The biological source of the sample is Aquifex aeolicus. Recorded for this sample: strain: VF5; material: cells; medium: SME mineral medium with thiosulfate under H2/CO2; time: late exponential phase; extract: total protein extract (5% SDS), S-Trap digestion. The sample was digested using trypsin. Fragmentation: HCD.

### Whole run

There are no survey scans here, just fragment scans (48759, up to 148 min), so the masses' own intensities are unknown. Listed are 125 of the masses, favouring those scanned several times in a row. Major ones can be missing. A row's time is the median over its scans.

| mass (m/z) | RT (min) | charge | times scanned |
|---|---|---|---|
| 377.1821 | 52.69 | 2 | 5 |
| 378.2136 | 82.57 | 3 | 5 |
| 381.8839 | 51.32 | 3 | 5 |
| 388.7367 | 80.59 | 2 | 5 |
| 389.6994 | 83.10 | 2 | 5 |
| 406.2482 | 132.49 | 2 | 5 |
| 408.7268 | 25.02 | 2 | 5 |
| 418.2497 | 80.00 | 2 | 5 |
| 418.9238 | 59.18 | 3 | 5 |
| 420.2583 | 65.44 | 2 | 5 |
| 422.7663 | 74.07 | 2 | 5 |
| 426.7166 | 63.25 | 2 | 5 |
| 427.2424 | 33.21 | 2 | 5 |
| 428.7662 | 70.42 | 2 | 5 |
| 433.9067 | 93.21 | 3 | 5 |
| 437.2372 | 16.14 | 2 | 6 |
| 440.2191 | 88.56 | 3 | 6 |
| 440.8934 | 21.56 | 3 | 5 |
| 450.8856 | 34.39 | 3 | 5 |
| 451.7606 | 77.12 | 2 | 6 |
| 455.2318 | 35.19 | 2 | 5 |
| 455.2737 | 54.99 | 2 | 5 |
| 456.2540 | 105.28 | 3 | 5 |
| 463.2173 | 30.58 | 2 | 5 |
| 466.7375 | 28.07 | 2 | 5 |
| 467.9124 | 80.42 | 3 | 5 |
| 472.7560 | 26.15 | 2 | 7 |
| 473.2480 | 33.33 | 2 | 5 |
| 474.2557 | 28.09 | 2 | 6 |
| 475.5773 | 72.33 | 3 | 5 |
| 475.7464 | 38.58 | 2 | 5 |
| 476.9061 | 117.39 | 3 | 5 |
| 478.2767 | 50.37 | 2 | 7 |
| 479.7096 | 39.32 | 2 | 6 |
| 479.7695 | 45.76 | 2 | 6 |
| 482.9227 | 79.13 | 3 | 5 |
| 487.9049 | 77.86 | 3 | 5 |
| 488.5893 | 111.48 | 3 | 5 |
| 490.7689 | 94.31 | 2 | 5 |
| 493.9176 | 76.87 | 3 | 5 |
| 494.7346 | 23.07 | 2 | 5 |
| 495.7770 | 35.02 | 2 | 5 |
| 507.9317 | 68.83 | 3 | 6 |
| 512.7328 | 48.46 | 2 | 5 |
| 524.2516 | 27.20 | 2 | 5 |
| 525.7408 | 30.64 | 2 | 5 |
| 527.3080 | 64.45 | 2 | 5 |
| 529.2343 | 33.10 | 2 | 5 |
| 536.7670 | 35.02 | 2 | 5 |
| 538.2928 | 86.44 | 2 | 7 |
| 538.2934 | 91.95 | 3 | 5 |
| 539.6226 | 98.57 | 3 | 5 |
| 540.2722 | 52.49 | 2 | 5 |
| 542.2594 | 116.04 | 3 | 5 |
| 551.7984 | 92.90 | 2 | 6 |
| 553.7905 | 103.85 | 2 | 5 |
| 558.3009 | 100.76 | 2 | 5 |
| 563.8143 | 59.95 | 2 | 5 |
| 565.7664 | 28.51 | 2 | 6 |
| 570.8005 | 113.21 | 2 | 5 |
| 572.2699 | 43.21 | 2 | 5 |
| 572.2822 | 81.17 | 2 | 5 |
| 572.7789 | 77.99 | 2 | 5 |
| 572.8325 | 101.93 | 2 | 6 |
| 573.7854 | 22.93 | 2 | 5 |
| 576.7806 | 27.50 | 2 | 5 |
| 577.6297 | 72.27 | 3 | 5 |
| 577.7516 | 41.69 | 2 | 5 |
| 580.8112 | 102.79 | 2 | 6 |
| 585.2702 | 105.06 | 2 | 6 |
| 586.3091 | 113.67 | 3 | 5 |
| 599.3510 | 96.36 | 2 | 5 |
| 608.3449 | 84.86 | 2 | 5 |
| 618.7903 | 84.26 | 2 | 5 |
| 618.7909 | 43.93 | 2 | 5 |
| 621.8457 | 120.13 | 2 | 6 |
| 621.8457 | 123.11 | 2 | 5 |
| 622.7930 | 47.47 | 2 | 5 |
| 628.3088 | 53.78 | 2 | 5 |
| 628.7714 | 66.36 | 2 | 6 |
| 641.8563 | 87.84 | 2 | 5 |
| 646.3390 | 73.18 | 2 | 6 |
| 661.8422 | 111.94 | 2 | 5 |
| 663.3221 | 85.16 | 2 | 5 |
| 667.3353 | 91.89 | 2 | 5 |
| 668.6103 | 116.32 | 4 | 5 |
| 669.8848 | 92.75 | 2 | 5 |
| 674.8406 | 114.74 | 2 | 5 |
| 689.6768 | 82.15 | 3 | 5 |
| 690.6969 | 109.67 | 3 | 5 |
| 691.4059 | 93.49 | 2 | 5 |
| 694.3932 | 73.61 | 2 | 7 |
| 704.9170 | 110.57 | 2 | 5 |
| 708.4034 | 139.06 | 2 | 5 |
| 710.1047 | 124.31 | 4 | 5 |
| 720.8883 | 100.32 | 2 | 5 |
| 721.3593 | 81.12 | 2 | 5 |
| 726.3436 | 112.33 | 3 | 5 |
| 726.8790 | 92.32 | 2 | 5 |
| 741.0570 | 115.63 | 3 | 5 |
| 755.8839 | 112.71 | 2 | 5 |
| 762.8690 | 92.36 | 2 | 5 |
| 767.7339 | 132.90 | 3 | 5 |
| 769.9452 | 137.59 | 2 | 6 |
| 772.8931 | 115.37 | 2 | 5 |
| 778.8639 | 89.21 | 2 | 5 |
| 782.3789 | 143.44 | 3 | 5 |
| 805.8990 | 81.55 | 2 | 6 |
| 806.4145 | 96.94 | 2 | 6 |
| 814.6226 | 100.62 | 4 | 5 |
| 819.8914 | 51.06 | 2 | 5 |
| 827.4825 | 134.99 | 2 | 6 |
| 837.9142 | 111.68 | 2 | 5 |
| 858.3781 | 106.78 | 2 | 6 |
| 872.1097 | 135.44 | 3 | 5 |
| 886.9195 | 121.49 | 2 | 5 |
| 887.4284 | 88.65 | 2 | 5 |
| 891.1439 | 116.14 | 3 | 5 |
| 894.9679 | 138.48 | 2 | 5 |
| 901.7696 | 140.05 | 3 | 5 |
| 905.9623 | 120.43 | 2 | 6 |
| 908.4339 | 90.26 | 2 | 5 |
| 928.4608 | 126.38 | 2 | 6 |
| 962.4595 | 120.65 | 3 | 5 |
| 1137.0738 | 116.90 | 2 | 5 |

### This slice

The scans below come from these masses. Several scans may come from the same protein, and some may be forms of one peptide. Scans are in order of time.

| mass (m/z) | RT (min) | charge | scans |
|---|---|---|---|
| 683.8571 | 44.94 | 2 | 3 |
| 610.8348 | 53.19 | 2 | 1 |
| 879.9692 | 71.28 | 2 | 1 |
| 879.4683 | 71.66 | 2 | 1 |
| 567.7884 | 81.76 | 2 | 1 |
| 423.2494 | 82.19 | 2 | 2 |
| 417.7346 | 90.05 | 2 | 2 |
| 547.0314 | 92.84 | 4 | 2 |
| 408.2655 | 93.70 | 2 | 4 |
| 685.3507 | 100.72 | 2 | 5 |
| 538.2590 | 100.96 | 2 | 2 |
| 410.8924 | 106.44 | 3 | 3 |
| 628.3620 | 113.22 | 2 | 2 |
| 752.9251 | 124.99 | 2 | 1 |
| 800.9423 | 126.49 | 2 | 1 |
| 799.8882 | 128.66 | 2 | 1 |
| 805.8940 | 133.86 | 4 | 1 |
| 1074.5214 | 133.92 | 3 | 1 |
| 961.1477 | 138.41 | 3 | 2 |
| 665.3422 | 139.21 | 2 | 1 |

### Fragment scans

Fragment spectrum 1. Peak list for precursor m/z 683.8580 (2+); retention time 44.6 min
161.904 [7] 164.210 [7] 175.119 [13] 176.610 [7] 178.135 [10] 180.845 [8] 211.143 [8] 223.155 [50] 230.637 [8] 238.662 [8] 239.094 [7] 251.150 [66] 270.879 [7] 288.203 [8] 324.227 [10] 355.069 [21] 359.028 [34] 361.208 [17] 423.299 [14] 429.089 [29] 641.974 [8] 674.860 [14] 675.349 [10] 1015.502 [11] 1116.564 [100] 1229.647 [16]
Proposed peptides:
#1 HLTQEQVNELR - 0.99
Protein: RNA polymerase-binding transcription factor DksA (dksA, O67865)
Fragment assignments:
ion	m/z
y1	175.12
a2	223.16
b2	251.15
y2	288.20
prec-NH3++	675.35
y9	1116.56
y10	1229.65

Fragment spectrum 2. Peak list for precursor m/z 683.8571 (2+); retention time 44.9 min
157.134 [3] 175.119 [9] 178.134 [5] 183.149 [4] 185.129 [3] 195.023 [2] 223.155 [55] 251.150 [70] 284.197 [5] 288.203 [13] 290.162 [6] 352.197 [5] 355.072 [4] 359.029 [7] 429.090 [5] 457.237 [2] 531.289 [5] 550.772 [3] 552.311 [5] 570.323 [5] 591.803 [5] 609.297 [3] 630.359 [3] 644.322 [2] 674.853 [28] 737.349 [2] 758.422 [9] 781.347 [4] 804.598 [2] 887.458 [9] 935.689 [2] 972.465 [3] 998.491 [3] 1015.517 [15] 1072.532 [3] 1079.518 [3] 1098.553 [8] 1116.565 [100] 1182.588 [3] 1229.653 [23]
Same precursor as scan 1 and at about the same time. The peaks in common include scan 1's b2, y1, y2, y9 and y10.
Proposed peptides:
#1 HLTQEQVNELR - 0.99
Protein: RNA polymerase-binding transcription factor DksA (dksA, O67865)
Fragment assignments:
ion	m/z
y1	175.12
a2	223.16
b2	251.15
y2	288.20
b3	352.20
y4	531.29
b5	609.30
y5	630.36
prec-H2O++	674.85
y6	758.42
y7	887.46
y8-NH3	998.49
y8	1015.52
b9	1079.52
y9-H2O	1098.55
y9	1116.57
y10	1229.65

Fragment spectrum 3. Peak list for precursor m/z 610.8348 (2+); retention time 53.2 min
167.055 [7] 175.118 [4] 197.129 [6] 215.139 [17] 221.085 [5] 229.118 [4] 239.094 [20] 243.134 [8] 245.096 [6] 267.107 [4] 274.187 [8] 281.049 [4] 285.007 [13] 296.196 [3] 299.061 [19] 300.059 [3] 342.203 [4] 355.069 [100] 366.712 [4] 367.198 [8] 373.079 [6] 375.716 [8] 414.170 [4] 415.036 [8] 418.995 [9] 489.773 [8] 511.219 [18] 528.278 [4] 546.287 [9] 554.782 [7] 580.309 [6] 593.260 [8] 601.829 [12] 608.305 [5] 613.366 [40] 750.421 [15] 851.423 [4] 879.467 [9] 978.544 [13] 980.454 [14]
Proposed peptides:
#1 EIVEHPIEVR - 0.99
Protein: Uncharacterized protein aq_aa37 (aq_aa37, O66425)
Fragment assignments:
ion	m/z
y1	175.12
a2	215.14
b2	243.13
y2	274.19
b3	342.20
y6-H2O++	366.71
y6-NH3++	367.20
y6++	375.72
y8++	489.77
a5	580.31
prec-H2O++	601.83
b5	608.31
y5	613.37
y6	750.42
y7	879.47
y8	978.54

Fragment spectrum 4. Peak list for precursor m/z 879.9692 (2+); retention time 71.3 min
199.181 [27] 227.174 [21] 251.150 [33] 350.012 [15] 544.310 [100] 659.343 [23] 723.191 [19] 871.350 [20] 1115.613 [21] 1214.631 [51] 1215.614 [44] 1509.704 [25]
Proposed peptides:
#1 ILESAESQLKDPSNVK isolated at M+1 - 0.90
Protein: RNA polymerase-binding transcription factor DksA (dksA, O67865)
Fragment assignments:
ion	m/z
a2	199.18
b2	227.17
y5	544.31
y6	659.34
y10	1115.61
b11	1214.63

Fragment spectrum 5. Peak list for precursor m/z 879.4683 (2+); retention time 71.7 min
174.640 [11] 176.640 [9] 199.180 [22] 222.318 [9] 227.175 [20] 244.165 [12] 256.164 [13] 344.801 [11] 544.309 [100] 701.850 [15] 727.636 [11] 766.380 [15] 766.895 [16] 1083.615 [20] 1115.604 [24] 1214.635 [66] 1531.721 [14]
Proposed peptides:
#1 ILESAESQLKDPSNVK - 0.90
Protein: RNA polymerase-binding transcription factor DksA (dksA, O67865)
Fragment assignments:
ion	m/z
a2	199.18
b2	227.18
y5	544.31
y13++	701.85
y14++	766.38
y10	1115.60
b11	1214.64

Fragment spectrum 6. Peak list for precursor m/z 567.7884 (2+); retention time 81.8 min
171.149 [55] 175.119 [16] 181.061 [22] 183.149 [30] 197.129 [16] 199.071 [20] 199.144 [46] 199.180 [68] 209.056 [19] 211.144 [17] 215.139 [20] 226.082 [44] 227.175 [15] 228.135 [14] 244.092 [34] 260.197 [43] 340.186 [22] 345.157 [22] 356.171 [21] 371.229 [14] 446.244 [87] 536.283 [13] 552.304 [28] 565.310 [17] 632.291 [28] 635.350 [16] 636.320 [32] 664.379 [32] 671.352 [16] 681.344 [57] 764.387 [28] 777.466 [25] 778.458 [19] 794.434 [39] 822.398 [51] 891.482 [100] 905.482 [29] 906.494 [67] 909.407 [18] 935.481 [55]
Proposed peptides:
#1 ENPLEYEIK - 0.99
Protein: Uncharacterized protein aq_aa37 (aq_aa37, O66425)
Fragment assignments:
ion	m/z
b2-H2O	226.08
b2	244.09
y2	260.20
int PLE	340.19
y3-H2O	371.23
y7++	446.24
y4	552.30
int PLEYE	632.29
y5	681.34
y6	794.43
y7	891.48

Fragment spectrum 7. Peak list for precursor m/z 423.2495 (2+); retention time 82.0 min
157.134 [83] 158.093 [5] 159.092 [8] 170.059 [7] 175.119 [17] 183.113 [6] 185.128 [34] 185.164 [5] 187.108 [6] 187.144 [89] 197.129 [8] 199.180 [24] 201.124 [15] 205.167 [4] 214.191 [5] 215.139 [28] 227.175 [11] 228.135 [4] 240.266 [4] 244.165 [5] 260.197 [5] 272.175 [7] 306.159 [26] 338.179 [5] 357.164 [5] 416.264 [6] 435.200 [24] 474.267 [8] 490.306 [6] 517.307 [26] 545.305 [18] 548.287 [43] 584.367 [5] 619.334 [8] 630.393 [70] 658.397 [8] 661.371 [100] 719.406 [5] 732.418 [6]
Proposed peptides:
#1 AILLEMR - 0.99
Protein: RNA polymerase-binding transcription factor DksA (dksA, O67865)
Fragment assignments:
ion	m/z
a2	157.13
y1-NH3	158.09
y1	175.12
b2	185.13
int IL-CO	199.18
int IL	227.18
y2	306.16
y3	435.20
y4	548.29
y5	661.37

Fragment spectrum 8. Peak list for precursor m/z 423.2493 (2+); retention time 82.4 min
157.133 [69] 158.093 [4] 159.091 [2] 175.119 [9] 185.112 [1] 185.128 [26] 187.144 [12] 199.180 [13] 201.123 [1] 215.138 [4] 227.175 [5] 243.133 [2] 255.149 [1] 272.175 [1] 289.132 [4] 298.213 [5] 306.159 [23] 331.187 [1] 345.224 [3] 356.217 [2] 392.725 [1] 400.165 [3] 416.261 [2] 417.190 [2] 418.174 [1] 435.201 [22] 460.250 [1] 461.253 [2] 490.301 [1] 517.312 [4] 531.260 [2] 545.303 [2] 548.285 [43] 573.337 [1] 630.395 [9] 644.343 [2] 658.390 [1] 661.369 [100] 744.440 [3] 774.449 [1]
Same precursor as scan 7 and at about the same time. Recurring here: that scan's b2, y1, y2, y3, y4 and y5.
Proposed peptides:
#1 AILLEMR - 0.99
Protein: RNA polymerase-binding transcription factor DksA (dksA, O67865)
Fragment assignments:
ion	m/z
a2	157.13
y1-NH3	158.09
y1	175.12
b2	185.13
int IL-CO	199.18
int LE-CO	215.14
int IL	227.18
int LE	243.13
y2-NH3	289.13
b3	298.21
y2	306.16
y5++	331.19
int LLE	356.22
y3-H2O	417.19
y3-NH3	418.17
y3	435.20
y4-NH3	531.26
y4	548.29
y5-NH3	644.34
y5	661.37
y6	774.45

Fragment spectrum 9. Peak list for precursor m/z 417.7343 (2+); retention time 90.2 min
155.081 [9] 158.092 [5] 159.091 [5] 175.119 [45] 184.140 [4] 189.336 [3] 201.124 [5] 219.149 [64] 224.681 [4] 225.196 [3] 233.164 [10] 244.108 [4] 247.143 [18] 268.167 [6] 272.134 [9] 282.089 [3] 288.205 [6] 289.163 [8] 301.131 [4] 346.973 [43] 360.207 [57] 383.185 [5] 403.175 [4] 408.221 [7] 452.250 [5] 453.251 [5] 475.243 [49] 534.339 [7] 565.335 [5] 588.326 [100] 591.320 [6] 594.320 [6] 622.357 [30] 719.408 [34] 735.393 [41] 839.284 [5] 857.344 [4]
Proposed peptides: no confident match

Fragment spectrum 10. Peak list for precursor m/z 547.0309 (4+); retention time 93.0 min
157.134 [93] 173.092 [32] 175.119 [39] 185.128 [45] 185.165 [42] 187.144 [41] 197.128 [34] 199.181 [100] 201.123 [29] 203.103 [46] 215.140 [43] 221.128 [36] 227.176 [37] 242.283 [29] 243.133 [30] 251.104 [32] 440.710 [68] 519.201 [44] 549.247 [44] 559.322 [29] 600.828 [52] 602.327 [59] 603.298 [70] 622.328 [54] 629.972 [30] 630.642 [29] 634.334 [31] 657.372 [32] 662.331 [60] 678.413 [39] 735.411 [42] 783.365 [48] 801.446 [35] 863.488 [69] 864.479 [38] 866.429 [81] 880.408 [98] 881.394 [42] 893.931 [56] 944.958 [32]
Proposed peptides:
#1 ALITFEEHGLVEKDPETEK - 0.60
Protein: IclR family transcriptional regulator (aq_1510, O67479), if the peptide is right
Fragment assignments:
ion	m/z
a2	157.13
b2	185.13
y5	603.30
y16+++	629.97
b6-H2O	657.37
y15++	893.93

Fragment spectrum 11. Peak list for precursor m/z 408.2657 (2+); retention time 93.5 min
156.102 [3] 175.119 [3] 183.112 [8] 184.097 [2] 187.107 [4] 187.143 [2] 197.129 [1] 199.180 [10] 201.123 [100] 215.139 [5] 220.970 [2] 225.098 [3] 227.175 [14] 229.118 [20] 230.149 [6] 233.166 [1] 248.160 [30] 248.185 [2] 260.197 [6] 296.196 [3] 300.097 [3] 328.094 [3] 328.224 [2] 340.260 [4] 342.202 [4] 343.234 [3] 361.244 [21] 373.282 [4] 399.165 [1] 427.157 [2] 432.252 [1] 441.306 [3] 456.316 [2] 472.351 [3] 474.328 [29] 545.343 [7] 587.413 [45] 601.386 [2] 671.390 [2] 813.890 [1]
Proposed peptides:
#1 DLILLTK - 0.99
Protein: Uncharacterized protein aq_aa37 (aq_aa37, O66425)
Fragment assignments:
ion	m/z
int LT-CO	187.14
int LT-H2O	197.13
int LI-CO	199.18
a2	201.12
int LT	215.14
int LI	227.18
b2	229.12
y2-H2O	230.15
y2	248.16
int LLT	328.22
int LIL	340.26
b3	342.20
y3-H2O	343.23
y3	361.24
int ILLT	441.31
y4-H2O	456.32
y4	474.33
y5	587.41

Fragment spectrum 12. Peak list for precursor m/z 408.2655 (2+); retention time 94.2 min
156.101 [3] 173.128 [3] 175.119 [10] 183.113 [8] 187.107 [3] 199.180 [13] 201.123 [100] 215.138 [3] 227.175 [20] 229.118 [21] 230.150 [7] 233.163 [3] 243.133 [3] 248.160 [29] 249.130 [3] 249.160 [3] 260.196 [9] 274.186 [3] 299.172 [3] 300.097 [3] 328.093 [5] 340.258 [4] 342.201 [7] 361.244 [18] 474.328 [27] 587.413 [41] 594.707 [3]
Same precursor as scan 11. The peaks in common include that scan's b2, b3, y2, y3, y4 and y5.
Proposed peptides:
#1 DLILLTK - 0.99
Protein: Uncharacterized protein aq_aa37 (aq_aa37, O66425)
Fragment assignments:
ion	m/z
int LI-CO	199.18
a2	201.12
int LT	215.14
int LI	227.18
b2	229.12
y2-H2O	230.15
y2	248.16
int LIL	340.26
b3	342.20
y3	361.24
y4	474.33
y5	587.41

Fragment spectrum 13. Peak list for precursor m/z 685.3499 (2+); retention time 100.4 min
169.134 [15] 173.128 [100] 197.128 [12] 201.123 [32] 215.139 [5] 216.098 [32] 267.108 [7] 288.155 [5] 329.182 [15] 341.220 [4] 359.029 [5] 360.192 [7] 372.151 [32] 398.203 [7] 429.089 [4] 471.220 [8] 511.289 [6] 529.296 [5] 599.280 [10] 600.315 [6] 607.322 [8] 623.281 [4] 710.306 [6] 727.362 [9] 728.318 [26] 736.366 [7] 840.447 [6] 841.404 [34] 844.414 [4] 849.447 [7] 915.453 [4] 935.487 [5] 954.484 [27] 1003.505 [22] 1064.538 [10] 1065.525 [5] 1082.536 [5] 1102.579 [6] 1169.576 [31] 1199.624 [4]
Proposed peptides:
#1 TVSQLLEQVHES - 0.99
Protein: Nuclease SbcCD subunit D (sbcD, O67727)
Fragment assignments:
ion	m/z
a2	173.13
b2	201.12
int SQ	216.10
int HE	267.11
b3	288.16
int SQL	329.18
y3	372.15
b4-H2O	398.20
y4	471.22
b5-H2O	511.29
b5	529.30
y5	599.28
y6-H2O	710.31
y6	728.32
y7	841.40
y8	954.48
y9-H2O	1064.54
y9-NH3	1065.53
y9	1082.54
y10	1169.58

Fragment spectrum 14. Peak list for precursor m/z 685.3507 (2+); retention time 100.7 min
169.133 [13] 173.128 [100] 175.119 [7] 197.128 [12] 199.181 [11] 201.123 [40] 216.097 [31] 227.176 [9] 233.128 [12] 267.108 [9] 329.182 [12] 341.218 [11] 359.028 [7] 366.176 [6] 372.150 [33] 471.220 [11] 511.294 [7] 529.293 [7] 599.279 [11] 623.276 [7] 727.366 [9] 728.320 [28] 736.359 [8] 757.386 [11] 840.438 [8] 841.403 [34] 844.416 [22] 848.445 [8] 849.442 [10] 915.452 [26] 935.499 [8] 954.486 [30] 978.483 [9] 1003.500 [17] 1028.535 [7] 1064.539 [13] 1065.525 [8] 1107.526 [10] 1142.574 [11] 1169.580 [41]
The same precursor as scan 13 and at about the same time. The peaks in common include that scan's b5, y3, y4, y5, y6, y7, y8 and y10.
Proposed peptides:
#1 TVSQLLEQVHES - 0.99
Protein: Nuclease SbcCD subunit D (sbcD, O67727)
Fragment assignments:
ion	m/z
a2	173.13
int LL-CO	199.18
b2	201.12
int SQ	216.10
int LL	227.18
int HE	267.11
int SQL	329.18
int VHE	366.18
y3	372.15
y4	471.22
b5	529.29
y5	599.28
y6	728.32
y7	841.40
y8	954.49
y9-H2O	1064.54
y9-NH3	1065.53
y10	1169.58

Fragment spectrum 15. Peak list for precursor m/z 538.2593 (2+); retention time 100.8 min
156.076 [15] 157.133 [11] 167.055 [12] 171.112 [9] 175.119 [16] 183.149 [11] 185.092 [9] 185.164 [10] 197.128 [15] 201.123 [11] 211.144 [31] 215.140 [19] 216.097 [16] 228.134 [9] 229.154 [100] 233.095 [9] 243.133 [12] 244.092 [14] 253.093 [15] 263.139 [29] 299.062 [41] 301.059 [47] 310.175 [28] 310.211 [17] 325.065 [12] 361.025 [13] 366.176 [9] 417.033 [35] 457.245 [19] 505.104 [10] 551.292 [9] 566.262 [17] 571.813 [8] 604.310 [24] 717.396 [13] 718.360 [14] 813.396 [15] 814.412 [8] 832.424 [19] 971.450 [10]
Proposed peptides:
#1 NEDIFFYK - 0.99
Protein: Probable nicotinate-nucleotide adenylyltransferase (nadD, O66452)
Fragment assignments:
ion	m/z
a2	216.10
b2	244.09
y2	310.18
y3	457.25
y4	604.31
y5	717.40
y6-H2O	814.41
y6	832.42

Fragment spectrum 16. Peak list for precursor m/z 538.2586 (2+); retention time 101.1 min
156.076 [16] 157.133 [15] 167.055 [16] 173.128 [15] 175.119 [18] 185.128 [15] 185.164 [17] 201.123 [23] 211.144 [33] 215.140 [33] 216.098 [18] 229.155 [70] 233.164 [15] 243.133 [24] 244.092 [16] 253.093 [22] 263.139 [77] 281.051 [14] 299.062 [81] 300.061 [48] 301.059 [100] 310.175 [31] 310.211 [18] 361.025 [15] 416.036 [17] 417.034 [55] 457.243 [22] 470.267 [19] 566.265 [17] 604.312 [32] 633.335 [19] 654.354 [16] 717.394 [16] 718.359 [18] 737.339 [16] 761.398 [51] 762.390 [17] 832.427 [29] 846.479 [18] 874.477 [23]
The same precursor as scan 15 and at about the same time. Recurring here: scan 15's b2, y2, y3, y4, y5 and y6.
Proposed peptides:
#1 NEDIFFYK - 0.90
Protein: Probable nicotinate-nucleotide adenylyltransferase (nadD, O66452)
Fragment assignments:
ion	m/z
a2	216.10
b2	244.09
y2	310.18
y3	457.24
y4	604.31
y5	717.39
y6	832.43

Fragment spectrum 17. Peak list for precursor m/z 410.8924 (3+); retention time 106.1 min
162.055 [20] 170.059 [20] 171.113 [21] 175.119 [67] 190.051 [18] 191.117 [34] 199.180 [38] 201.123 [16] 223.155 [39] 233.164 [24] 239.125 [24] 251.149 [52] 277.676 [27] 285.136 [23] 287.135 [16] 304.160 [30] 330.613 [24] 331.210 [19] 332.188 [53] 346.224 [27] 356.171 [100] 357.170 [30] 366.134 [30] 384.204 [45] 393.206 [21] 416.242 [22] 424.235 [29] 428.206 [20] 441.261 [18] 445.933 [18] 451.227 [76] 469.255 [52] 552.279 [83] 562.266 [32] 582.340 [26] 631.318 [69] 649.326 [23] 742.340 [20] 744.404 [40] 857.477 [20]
Proposed peptides:
#1 AFHILPTFER - 0.99
Protein: Uncharacterized protein aq_aa37 (aq_aa37, O66425)
Fragment assignments:
ion	m/z
y1	175.12
a2	191.12
int HI-CO	223.16
int HI	251.15
int FH	285.14
y2-NH3	287.14
y2	304.16
b3	356.17
a4	441.26
y3	451.23
b4	469.26
y4	552.28
b5	582.34
y5-H2O	631.32
y5	649.33
y6-H2O	744.40
y7-H2O	857.48

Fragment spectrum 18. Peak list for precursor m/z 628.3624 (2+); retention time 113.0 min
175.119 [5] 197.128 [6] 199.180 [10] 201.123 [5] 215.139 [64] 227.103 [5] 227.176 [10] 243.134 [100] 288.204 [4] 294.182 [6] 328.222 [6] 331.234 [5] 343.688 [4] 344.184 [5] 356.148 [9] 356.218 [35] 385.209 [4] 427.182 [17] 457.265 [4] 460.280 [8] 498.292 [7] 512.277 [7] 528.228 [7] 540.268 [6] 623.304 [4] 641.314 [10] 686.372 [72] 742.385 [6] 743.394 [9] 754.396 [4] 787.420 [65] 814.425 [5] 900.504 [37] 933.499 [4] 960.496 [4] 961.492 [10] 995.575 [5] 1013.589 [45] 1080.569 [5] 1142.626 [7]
Proposed peptides:
#1 LELLTPEEAIK - 0.99
Protein: Nuclease SbcCD subunit D (sbcD, O67727)
Fragment assignments:
ion	m/z
int LL-CO	199.18
a2	215.14
int PE	227.10
int LL	227.18
b2	243.13
a3	328.22
y3	331.23
y6++	343.69
int PEE	356.15
b3	356.22
y7-H2O++	385.21
int PEEA	427.18
int ELLT	457.27
y4	460.28
y9-H2O++	498.29
int PEEAI	540.27
y6	686.37
y7	787.42
y8	900.50
y9-H2O	995.58
y9	1013.59
y10	1142.63

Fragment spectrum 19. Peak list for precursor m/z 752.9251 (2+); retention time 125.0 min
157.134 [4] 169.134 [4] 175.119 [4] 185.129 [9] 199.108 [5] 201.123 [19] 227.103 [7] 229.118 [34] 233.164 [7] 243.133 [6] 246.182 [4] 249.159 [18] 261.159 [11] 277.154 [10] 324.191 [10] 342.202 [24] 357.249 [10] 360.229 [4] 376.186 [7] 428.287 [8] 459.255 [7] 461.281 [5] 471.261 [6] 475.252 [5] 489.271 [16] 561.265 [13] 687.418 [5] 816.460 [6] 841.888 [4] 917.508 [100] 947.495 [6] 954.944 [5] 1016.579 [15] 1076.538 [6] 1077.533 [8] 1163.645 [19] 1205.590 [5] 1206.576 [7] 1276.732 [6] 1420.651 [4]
Proposed peptides:
#1 EVIFVPTYQAPLK - 0.99
Protein: Probable nicotinate-nucleotide adenylyltransferase (nadD, O66452)
Fragment assignments:
ion	m/z
int PT	199.11
a2	201.12
b2	229.12
int IF-CO	233.16
int IF	261.16
b3-H2O	324.19
b3	342.20
y3	357.25
int VIF	360.23
y4	428.29
y8++	459.26
b4-H2O	471.26
b4	489.27
int PTYQA	561.27
y8	917.51
y9	1016.58
y10	1163.65
y11	1276.73

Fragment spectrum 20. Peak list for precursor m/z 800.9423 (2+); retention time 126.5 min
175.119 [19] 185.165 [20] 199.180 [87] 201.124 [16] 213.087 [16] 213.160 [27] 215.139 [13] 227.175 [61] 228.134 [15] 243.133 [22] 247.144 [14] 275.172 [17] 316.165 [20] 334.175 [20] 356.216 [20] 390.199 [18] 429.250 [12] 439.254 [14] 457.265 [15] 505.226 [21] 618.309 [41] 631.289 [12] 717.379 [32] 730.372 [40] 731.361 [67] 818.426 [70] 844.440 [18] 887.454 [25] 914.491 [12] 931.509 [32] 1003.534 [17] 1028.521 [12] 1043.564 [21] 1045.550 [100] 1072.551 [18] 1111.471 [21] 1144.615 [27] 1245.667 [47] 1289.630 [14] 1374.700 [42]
Proposed peptides:
#1 LLETVNLTVLDDQK - 0.99
Protein: IclR family transcriptional regulator (aq_1510, O67479)
Fragment assignments:
ion	m/z
int VL-CO	185.17
a2	199.18
int TV	201.12
int VL	213.16
int LT	215.14
b2	227.18
int NL	228.13
int LE	243.13
y2	275.17
b3	356.22
y3	390.20
b4-H2O	439.25
b4	457.27
y4	505.23
y5	618.31
y6	717.38
y7	818.43
y8-NH3	914.49
y8	931.51
y9-NH3	1028.52
y9	1045.55
y10	1144.62
y11	1245.67
y12	1374.70

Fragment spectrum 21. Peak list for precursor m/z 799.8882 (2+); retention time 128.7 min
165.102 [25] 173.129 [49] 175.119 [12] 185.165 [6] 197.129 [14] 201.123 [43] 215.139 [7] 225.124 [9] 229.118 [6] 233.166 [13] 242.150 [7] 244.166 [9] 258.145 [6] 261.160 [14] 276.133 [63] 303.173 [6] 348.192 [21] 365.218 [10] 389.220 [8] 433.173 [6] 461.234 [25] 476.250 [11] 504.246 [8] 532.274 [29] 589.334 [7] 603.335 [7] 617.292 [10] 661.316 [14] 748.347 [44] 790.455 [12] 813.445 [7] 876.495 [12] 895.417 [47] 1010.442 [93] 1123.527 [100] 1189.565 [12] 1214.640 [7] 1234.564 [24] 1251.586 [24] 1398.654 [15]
Proposed peptides:
#1 SLFQLDFSEAGQEK - 0.99
Protein: Nuclease SbcCD subunit D (sbcD, O67727)
Fragment assignments:
ion	m/z
a2	173.13
b2	201.12
int LD	229.12
int LF-CO	233.17
int QL	242.15
y2-H2O	258.15
int LF	261.16
int FQ	276.13
b3	348.19
int LFQ	389.22
y4	461.23
b4	476.25
int FQLD	504.25
y5	532.27
b5	589.33
y11-H2O++	617.29
y6	661.32
y7	748.35
y8	895.42
y9	1010.44
y10	1123.53
y11-NH3	1234.56
y11	1251.59
y12	1398.65

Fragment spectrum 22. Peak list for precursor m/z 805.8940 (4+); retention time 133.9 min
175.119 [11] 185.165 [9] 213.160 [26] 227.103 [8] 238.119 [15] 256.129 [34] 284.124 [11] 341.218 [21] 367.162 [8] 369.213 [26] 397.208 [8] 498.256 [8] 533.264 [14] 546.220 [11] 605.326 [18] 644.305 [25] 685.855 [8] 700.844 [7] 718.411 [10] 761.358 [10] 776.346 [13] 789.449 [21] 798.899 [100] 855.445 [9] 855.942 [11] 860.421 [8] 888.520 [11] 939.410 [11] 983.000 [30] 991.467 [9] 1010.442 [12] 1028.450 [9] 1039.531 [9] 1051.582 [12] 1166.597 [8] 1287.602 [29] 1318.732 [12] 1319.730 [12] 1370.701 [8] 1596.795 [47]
Proposed peptides:
#1 EATITDYYAVEPSAIPEGFDYVALGHVHR - 0.90
Protein: Nuclease SbcCD subunit D (sbcD, O67727)
Fragment assignments:
ion	m/z
y1	175.12
int EP	227.10
int PSA-H2O	238.12
int PSA	256.13
b3-H2O	284.12
int VALG	341.22
int PSAI	369.21
b4-H2O	397.21
b5-H2O	498.26
int PEGFD	546.22
y5	605.33
y12++	685.86
y6	718.41
b7-H2O	776.35
y7	789.45
y14++	798.90
y15++	855.45
y15++ isotope	855.94
y8	888.52
b8-H2O	939.41
y18++	983.00
b9-H2O	1010.44
b9	1028.45
y9	1051.58
y10	1166.60
y12	1370.70
y14	1596.80

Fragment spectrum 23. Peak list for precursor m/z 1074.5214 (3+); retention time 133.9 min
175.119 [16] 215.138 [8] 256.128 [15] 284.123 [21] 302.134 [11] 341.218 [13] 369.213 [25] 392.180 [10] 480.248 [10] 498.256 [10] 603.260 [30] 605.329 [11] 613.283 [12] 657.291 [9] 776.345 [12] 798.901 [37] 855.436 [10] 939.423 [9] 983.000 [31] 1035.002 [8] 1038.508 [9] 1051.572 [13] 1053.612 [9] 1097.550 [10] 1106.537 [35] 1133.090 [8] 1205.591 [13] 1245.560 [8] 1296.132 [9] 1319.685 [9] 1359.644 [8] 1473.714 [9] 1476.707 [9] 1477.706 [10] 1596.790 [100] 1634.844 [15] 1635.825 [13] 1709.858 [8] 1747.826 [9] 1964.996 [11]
Proposed peptides:
#1 EATITDYYAVEPSAIPEGFDYVALGHVHR isolated at M+1 - 0.90
Protein: Nuclease SbcCD subunit D (sbcD, O67727)
Fragment assignments:
ion	m/z
y1	175.12
int TI	215.14
int PSA	256.13
b3-H2O	284.12
b3	302.13
int VALG	341.22
int PSAI	369.21
b5-H2O	498.26
y5	605.33
b6-H2O	613.28
b7-H2O	776.35
y14++	798.90
y15++	855.44
b8-H2O	939.42
y18++	983.00
y19-H2O++	1038.51
y9	1051.57
y22-NH3++	1205.59
y14	1596.79
y15	1709.86
y18	1965.00

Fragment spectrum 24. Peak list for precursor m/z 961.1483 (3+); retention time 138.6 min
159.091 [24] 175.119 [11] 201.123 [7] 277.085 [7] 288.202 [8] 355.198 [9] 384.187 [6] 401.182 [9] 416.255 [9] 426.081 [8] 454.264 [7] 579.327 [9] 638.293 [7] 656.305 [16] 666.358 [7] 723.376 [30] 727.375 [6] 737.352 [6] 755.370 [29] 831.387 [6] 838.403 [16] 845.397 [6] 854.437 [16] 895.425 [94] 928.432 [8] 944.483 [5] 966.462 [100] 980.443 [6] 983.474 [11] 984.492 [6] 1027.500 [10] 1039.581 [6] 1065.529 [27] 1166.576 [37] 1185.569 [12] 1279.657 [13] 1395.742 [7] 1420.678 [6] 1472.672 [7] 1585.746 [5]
Proposed peptides: no reliable match

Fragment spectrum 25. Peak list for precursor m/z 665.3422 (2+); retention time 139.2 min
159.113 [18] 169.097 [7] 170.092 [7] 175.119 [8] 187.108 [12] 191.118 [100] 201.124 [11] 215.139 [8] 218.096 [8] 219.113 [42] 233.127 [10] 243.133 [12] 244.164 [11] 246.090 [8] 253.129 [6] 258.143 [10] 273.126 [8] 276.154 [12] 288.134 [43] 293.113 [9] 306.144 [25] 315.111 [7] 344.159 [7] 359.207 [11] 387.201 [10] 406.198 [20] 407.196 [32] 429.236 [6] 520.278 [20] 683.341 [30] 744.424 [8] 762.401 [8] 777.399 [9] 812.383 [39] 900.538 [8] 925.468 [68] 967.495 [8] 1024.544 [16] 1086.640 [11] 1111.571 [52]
Proposed peptides:
#1 AFSVLEYLMEK - 0.99
Protein: IclR family transcriptional regulator (aq_1510, O67479)
Fragment assignments:
ion	m/z
int SV-CO	159.11
int SV-H2O	169.10
int SV	187.11
a2	191.12
int LE-CO	215.14
b2	219.11
int LE	243.13
y2-H2O	258.14
y2	276.15
b3-H2O	288.13
int EY	293.11
b3	306.14
b4-H2O	387.20
int LEY	406.20
y3	407.20
int SVLE	429.24
y4	520.28
y5	683.34
y6	812.38
y7	925.47
y8	1024.54
y9	1111.57

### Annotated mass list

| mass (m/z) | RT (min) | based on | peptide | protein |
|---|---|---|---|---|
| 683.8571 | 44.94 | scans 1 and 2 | HLTQEQVNELR | dksA |
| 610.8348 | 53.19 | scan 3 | EIVEHPIEVR | aq_aa37 |
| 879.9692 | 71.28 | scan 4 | ILESAESQLKDPSNVK isolated at M+1 | dksA |
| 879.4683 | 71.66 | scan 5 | ILESAESQLKDPSNVK | dksA |
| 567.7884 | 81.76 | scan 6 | ENPLEYEIK | aq_aa37 |
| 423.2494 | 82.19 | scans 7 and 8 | AILLEMR | dksA |
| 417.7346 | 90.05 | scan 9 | unknown | - |
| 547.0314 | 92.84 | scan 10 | ALITFEEHGLVEKDPETEK (uncertain) | IclR family transcriptional regulator (O67479), if the peptide is right |
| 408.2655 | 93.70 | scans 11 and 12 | DLILLTK | aq_aa37 |
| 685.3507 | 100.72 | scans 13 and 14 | TVSQLLEQVHES | sbcD |
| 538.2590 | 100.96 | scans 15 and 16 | NEDIFFYK | nadD |
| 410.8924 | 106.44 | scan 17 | AFHILPTFER | aq_aa37 |
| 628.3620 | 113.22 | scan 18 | LELLTPEEAIK | sbcD |
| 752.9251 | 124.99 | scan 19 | EVIFVPTYQAPLK | nadD |
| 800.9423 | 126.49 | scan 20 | LLETVNLTVLDDQK | IclR family transcriptional regulator (O67479) |
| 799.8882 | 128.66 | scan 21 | SLFQLDFSEAGQEK | sbcD |
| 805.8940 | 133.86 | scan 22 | EATITDYYAVEPSAIPEGFDYVALGHVHR | sbcD |
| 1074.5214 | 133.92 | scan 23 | EATITDYYAVEPSAIPEGFDYVALGHVHR isolated at M+1 | sbcD |
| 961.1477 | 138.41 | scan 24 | unknown | - |
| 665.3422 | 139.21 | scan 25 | AFSVLEYLMEK | IclR family transcriptional regulator (O67479) |

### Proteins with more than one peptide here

- Scans 1, 2, 4, 5, 7 and 8: 3 peptides of RNA polymerase-binding transcription factor DksA (dksA, O67865). These scans cover residues 3-20 and 23-38 of its 120 residues.
- Scans 3, 6, 11, 12 and 17: 4 peptides of Uncharacterized protein aq_aa37 (aq_aa37, O66425). These scans cover residues 2-11, 27-35, 85-94 and 130-136 of its 146 residues.
- Scans 13, 14, 18, 21, 22 and 23: 4 peptides of Nuclease SbcCD subunit D (sbcD, O67727). These scans cover residues 184-212, 228-241, 321-331 and 368-379 of its 379 residues.
- Scans 15, 16 and 19: 2 peptides of Probable nicotinate-nucleotide adenylyltransferase (nadD, O66452). These scans cover residues 31-43 and 151-158 of its 168 residues.
- Scans 20 and 25: 2 peptides of IclR family transcriptional regulator (aq_1510, O67479). These scans cover residues 7-17 and 92-105 of its 219 residues. Scan 10 may belong here too.